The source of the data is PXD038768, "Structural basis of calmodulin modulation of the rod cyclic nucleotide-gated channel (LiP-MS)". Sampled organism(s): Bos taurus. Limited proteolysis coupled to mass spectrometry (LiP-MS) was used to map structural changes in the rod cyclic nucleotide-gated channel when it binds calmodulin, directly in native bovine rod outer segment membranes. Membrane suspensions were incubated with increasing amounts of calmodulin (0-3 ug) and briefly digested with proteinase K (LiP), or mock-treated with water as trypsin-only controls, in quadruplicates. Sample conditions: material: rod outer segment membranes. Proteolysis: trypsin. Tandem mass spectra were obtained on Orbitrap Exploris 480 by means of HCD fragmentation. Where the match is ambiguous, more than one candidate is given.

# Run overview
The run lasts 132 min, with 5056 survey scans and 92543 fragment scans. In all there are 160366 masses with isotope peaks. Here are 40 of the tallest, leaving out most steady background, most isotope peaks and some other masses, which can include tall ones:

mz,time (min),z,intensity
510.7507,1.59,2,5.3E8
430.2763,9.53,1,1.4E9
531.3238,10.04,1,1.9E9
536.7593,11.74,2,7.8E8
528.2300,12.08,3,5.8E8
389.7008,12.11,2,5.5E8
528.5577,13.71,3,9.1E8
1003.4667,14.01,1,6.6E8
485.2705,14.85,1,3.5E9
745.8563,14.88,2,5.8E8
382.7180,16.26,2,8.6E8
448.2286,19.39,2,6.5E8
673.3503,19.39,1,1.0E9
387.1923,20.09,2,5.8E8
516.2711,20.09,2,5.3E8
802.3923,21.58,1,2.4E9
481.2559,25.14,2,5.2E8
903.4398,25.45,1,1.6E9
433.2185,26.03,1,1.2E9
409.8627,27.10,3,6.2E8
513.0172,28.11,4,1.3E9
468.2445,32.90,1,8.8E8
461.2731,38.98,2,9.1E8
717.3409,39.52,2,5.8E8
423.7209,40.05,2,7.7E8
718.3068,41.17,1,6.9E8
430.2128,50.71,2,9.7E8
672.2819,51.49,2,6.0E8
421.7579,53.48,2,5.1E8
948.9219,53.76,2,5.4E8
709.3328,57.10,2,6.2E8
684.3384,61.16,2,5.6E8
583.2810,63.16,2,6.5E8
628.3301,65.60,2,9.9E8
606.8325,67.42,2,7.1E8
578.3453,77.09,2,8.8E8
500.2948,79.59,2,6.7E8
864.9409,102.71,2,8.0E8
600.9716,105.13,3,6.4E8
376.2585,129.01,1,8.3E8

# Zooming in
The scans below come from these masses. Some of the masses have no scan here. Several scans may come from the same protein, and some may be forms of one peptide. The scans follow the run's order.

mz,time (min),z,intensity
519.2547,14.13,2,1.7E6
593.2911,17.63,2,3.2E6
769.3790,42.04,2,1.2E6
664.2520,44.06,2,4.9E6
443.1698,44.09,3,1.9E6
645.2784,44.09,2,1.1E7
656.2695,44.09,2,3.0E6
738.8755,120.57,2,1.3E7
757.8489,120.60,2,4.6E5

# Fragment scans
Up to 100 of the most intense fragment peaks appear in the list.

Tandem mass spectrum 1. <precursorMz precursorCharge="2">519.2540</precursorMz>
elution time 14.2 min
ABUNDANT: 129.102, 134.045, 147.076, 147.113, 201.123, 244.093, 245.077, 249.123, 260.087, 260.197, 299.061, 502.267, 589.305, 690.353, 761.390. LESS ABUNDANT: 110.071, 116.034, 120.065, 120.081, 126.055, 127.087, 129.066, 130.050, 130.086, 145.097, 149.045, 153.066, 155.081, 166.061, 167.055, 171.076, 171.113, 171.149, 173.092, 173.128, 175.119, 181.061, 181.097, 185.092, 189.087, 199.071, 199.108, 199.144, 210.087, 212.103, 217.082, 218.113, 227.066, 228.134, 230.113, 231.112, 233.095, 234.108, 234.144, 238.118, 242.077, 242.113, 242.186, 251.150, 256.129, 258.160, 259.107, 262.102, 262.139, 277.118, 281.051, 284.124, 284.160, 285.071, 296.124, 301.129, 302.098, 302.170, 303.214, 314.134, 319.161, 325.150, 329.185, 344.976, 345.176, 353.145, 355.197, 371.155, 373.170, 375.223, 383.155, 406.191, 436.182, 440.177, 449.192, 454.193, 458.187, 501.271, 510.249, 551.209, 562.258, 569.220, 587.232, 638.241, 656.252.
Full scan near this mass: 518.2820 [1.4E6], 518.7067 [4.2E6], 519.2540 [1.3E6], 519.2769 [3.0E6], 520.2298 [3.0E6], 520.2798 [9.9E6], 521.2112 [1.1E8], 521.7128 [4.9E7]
Hits: {"EFATGNDRK": "secure, 99%"}
Ions assigned: y1 (147.113); y2 (303.214); y5 (589.305); y6 (690.353); y7 (761.390); b2 (277.118); y1-H2O (129.102); y1-NH3 (130.086); b2-H2O (259.107); a2 (249.123); precursor-H2O 2+ (510.249); imm(F) (120.081)

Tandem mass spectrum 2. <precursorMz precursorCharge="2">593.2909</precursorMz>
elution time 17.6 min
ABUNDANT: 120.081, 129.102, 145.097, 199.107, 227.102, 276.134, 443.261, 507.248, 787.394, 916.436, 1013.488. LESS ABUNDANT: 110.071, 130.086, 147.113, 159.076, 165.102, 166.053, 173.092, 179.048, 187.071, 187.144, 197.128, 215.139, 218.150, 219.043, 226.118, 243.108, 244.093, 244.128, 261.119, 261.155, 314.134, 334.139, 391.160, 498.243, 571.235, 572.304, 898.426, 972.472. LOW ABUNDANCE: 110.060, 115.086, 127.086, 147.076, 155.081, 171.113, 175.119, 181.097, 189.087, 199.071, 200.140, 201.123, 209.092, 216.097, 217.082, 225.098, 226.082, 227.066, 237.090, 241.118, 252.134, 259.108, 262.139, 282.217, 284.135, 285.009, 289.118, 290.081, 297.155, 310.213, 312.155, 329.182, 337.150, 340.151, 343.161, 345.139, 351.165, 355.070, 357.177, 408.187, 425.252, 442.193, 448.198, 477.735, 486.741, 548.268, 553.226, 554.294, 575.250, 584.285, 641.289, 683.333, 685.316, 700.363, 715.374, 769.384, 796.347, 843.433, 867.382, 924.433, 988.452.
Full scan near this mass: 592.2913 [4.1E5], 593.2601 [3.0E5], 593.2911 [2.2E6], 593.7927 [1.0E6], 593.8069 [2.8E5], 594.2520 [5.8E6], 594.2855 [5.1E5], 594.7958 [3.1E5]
Hits: {"ATPESQEPQAK": "secure, 99%"}
Ions assigned: y1 (147.113); y2 (218.150); y4 (443.261); y5 (572.304); y6 (700.363); y7 (787.394); y8 (916.436); y9 (1013.488); y9 2+ (507.248); b2 (173.092); y1-H2O (129.102); y1-NH3 (130.086); y2-H2O (200.140); y2-NH3 (201.123); y3-NH3 (329.182); y4-H2O (425.252); y5-H2O (554.294); y6-NH3 (683.333); y7-H2O (769.384); y8-H2O (898.426); y9-H2O 2+ (498.243); b2-H2O (155.081); b3-H2O (252.134); a2 (145.097); precursor-H2O 2+ (584.285); int. TP-CO (171.113); int. TP-H2O (181.097); int. ES-CO (189.087); int. ES-H2O (199.071); int. TP (199.107); int. PE-H2O (209.092); int. SQ (216.097); int. ES (217.082); int. PQ (226.118); int. PE (227.102); int. PQA (297.155); int. PES (314.134); int. ESQ (345.139); int. PESQ (442.193); int. PESQE (571.235)

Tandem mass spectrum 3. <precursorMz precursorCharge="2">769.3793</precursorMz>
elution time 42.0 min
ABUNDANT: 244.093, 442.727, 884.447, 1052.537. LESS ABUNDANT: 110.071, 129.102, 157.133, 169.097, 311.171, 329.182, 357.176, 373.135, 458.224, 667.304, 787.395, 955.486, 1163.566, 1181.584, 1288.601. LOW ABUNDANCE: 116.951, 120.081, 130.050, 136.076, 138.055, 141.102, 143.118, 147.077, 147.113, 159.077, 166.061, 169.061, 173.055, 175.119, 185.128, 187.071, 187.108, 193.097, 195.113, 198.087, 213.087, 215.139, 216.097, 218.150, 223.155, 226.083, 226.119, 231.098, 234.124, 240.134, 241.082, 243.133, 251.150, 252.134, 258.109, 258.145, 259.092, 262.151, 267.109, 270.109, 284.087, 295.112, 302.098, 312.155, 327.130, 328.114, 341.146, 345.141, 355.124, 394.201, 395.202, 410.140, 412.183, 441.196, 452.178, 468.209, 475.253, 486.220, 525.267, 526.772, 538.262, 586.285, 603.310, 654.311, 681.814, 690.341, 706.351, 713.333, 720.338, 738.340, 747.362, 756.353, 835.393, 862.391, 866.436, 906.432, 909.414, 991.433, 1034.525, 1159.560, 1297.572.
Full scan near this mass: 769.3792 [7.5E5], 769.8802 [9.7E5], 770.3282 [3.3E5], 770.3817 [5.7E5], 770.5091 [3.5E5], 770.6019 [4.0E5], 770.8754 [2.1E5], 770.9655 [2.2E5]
Hits: {"GDAIEPAPPSQGAEAK": "secure, 99%"}
Ions assigned: y1 (147.113); y2 (218.150); y5 (475.253); y6 (603.310); y7 (690.341); y8 (787.395); y8 2+ (394.201); y9 (884.447); y9 2+ (442.727); y10 (955.486); y11 (1052.537); y11 2+ (526.772); y12 (1181.584); b2 (173.055); b3 (244.093); b4 (357.176); b5 (486.220); b7 (654.311); y1-H2O (129.102); y3-H2O (329.182); y5-NH3 (458.224); y6-NH3 (586.285); y9-H2O (866.436); y11-H2O (1034.525); y12-H2O (1163.566); b3-H2O (226.083); b5-H2O (468.209); a3 (216.097); int. PA-CO (141.102); int. AI-CO (157.133); int. DA-CO (159.077); int. PA (169.097); int. AI (185.128); int. DA (187.071); int. PP (195.113); int. IE-CO (215.139); int. IE (243.133); int. GAE (258.109); int. PPSQGA (538.262)

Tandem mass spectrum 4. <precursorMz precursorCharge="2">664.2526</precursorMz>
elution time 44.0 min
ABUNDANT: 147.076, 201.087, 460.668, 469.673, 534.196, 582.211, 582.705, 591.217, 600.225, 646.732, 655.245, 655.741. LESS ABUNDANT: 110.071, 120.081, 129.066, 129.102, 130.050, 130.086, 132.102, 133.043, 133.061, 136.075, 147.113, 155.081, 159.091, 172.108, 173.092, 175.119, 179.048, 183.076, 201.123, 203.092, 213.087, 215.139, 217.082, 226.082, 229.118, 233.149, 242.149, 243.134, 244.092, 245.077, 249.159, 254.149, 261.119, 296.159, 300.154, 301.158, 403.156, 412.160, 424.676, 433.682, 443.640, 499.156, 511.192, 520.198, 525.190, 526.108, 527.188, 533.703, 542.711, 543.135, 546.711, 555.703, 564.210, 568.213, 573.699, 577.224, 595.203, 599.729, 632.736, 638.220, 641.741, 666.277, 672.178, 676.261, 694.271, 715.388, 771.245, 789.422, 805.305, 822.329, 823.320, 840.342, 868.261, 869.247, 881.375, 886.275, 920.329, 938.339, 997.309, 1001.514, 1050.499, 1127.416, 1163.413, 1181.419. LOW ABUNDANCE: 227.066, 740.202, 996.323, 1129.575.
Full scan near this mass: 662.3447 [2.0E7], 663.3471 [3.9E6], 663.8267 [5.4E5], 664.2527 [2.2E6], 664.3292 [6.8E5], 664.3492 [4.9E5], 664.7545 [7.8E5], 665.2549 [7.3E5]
Hits: {"EALQDVEDENQ, carrying a calcium ion in place of two protons (+37.947 Da) at an undetermined site": "probable, 90%"}
Ions assigned: y1 (147.076); y2 (261.119); y7 (886.275); y9 (1127.416); b2 (201.087); b5 (595.203); b6 (694.271); b7 (823.320); b8 (938.339); b10 (1181.419); y1-H2O (129.066); y1-NH3 (130.050); y2-NH3 (244.092); y7-H2O (868.261); y7-NH3 (869.247); y8-H2O (996.323); y8-NH3 (997.309); b2-H2O (183.076); b3-H2O (296.159); b6-H2O (676.261); b7-H2O (805.305); b8-H2O (920.329); b10-H2O (1163.413); a2 (173.092); a6 (666.277); precursor-H2O 2+ (655.245); precursor-NH3 2+ (655.741)

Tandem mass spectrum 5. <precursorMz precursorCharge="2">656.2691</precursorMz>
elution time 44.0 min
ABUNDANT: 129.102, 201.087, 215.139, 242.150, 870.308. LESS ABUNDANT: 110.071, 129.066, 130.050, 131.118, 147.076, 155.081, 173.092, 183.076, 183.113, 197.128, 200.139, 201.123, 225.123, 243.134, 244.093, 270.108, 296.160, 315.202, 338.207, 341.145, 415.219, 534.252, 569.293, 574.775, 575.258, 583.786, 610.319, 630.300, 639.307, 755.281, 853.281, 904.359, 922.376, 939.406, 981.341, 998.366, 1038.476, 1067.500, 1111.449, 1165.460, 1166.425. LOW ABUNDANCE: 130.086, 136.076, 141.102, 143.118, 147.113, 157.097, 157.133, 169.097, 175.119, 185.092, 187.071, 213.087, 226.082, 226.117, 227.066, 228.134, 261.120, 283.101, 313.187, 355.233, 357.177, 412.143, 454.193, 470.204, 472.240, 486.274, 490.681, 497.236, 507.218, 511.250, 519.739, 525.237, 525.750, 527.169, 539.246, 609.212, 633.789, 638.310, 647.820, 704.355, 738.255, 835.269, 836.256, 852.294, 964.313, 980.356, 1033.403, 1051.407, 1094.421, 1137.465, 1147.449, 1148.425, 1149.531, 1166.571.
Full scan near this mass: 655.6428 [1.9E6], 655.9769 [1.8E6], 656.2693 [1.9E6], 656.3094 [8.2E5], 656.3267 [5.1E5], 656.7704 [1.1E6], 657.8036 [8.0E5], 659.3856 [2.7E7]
Hits: no reliable match

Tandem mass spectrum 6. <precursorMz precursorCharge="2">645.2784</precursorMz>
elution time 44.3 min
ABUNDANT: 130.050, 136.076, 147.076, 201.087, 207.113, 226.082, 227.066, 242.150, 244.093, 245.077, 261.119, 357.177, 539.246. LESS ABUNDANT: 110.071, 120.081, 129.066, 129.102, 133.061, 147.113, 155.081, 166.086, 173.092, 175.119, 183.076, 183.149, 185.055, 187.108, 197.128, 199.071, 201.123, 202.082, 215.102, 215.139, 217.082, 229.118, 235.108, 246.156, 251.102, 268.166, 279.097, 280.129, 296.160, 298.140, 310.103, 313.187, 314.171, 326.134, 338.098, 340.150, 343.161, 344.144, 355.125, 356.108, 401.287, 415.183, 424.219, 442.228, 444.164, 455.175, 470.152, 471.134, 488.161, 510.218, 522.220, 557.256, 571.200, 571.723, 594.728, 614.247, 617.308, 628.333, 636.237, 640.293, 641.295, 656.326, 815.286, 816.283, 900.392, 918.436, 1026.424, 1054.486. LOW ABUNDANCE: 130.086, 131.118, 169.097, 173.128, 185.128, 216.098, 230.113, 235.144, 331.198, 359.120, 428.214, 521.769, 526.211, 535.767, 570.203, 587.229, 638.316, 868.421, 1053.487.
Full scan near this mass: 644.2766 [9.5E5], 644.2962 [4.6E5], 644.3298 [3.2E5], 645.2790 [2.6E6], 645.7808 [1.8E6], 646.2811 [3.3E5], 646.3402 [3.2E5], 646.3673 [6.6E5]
Against scan 4, this peptide measures about 37.95 Da lighter. Recurring here: scan 4's b2, y1 and y2. Shifted by that mass: scan 4's b5 to 557.256, b6 to 656.326, b8 to 900.392.
Hits: {"EALQDVEDENQ": "secure, 99%"}
Ions assigned: y1 (147.076); y2 (261.119); b2 (201.087); b3 (314.171); b4 (442.228); b5 (557.256); b6 (656.326); b8 (900.392); y1-H2O (129.066); y1-NH3 (130.050); y2-NH3 (244.093); y4-NH3 (488.161); b2-H2O (183.076); b3-H2O (296.160); b4-H2O (424.219); b5-H2O (539.246); b6-H2O (638.316); a2 (173.092); a6 (628.333); int. ALQ (313.187); int. DVE-H2O (326.134); int. QDV (343.161); int. DVE (344.144); int. LQD (357.177); int. DEN (359.120); int. ALQD (428.214)

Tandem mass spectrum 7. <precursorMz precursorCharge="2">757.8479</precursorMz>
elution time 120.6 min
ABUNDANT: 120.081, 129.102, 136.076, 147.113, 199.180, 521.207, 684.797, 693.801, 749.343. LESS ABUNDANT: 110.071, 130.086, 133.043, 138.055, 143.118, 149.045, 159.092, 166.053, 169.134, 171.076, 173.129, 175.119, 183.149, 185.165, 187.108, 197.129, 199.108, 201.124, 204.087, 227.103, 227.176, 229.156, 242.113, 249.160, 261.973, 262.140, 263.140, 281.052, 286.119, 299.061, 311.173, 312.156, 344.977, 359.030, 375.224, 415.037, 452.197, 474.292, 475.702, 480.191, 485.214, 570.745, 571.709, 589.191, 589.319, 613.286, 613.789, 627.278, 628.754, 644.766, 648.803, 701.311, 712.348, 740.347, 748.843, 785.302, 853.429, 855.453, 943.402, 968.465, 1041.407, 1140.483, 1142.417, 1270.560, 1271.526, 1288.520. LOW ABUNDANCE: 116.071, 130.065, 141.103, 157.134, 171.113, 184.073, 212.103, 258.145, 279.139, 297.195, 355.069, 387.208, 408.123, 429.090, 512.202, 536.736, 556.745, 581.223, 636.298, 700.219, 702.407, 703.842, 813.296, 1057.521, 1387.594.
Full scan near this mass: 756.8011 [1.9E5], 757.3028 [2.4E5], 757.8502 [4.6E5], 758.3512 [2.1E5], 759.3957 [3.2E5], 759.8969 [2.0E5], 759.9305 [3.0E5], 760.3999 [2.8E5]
Hits: {"LIC[Carbamidomethyl]C[Carbamidomethyl]DILDVLDK plus a calcium ion in place of two protons (+37.947 Da), site not determined": "probable, 90%"}
Ions assigned: y1 (147.113); y2 (262.140); y3 (375.224); y4 (474.292); y5 (589.319); y6 (702.407); y8 (968.465); y10 (1288.520); y10 2+ (644.766); y11 2+ (701.311); b2 (227.176); b3 (387.208); b5 (700.219); b6 (813.296); b8 (1041.407); b9 (1140.483); y1-H2O (129.102); y1-NH3 (130.086); a2 (199.180); a6 (785.302); precursor-H2O 2+ (748.843); precursor-NH3 2+ (749.343); imm(C(cam)) (133.043)

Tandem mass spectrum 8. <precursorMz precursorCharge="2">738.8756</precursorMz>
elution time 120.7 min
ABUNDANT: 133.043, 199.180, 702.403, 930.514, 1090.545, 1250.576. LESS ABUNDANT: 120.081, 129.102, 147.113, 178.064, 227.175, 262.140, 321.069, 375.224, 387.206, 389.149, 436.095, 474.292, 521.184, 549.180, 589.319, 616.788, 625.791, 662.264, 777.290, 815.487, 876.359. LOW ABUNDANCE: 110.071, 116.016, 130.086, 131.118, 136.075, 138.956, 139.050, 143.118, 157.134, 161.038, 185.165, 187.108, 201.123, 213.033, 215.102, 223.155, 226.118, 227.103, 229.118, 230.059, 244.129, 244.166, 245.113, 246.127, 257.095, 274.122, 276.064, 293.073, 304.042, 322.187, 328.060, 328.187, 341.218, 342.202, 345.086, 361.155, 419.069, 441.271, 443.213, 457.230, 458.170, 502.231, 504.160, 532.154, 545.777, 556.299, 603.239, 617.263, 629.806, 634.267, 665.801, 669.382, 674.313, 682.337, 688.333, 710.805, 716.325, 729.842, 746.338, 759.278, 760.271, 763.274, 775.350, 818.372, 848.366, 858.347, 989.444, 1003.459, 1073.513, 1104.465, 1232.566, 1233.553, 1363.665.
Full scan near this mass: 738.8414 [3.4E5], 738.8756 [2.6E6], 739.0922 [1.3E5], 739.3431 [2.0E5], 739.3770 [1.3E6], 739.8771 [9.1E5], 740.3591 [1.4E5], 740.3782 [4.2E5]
Relative to scan 7, the neutral mass is about 37.94 Da lighter. Recurring here: scan 7's b2, b3, y1, y2, y3, y4, y5 and y6. Moved by the same mass: that scan's b5 to 662.264, b6 to 775.350, b8 to 1003.459, y8 to 930.514, y10 to 1250.576.
Hits: {"LIC[Carbamidomethyl]C[Carbamidomethyl]DILDVLDK": "secure, 99%"}
Ions assigned: y1 (147.113); y2 (262.140); y3 (375.224); y4 (474.292); y5 (589.319); y6 (702.403); y7 (815.487); y8 (930.514); y9 (1090.545); y9 2+ (545.777); y10 (1250.576); y10 2+ (625.791); y11 (1363.665); y11 2+ (682.337); b2 (227.175); b3 (387.206); b5 (662.264); b6 (775.350); b8 (1003.459); y1-H2O (129.102); y1-NH3 (130.086); y2-H2O (244.129); y2-NH3 (245.113); y9-NH3 (1073.513); y10-H2O (1232.566); y10-NH3 (1233.553); y10-H2O 2+ (616.788); a2 (199.180); a5 (634.267); int. DV-CO (187.108); int. DI-CO (201.123); int. DV (215.102); int. DI (229.118); int. IC[Carbamidomethyl]-CO (246.127); int. IC[Carbamidomethyl] (274.122); int. C[Carbamidomethyl]D (276.064); int. C[Carbamidomethyl]C[Carbamidomethyl]-CO (293.073); int. C[Carbamidomethyl]C[Carbamidomethyl] (321.069); int. LDV (328.187); int. DIL (342.202); int. C[Carbamidomethyl]DI (389.149); int. C[Carbamidomethyl]C[Carbamidomethyl]D (436.095); int. ILDV (441.271); int. DVLD (443.213); int. DILD (457.230); int. C[Carbamidomethyl]DIL (502.231); int. IC[Carbamidomethyl]C[Carbamidomethyl]D (549.180); imm(C(cam)) (133.043)

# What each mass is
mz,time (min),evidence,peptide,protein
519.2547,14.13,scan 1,EFATGNDRK,YWHAE
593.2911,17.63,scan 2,ATPESQEPQAK,MARCKSL1
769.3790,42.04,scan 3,GDAIEPAPPSQGAEAK,MARCKSL1
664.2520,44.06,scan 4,"EALQDVEDENQ, carrying a calcium ion in place of two protons (+37.947 Da) at an undetermined site",YWHAE
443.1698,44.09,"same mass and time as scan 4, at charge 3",EALQDVEDENQ + a calcium ion in place of two protons (+37.947 Da) (site open),YWHAE
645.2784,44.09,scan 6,EALQDVEDENQ,YWHAE
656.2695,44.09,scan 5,unknown,-
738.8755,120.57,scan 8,LIC[Carbamidomethyl]C[Carbamidomethyl]DILDVLDK,YWHAE
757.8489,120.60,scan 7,"LIC[Carbamidomethyl]C[Carbamidomethyl]DILDVLDK plus a calcium ion in place of two protons (+37.947 Da), site not determined",YWHAE

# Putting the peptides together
- Scans 1, 4, 6, 7 and 8: 3 peptides of 14-3-3 protein epsilon (YWHAE, P62261). These scans cover residues 95-106, 134-142 and 245-255 of its 255 residues.
- Scans 2 and 3: 2 peptides of MARCKS-related protein (MARCKSL1, Q0VBZ9). These scans cover residues 62-77 and 147-157 of its 198 residues.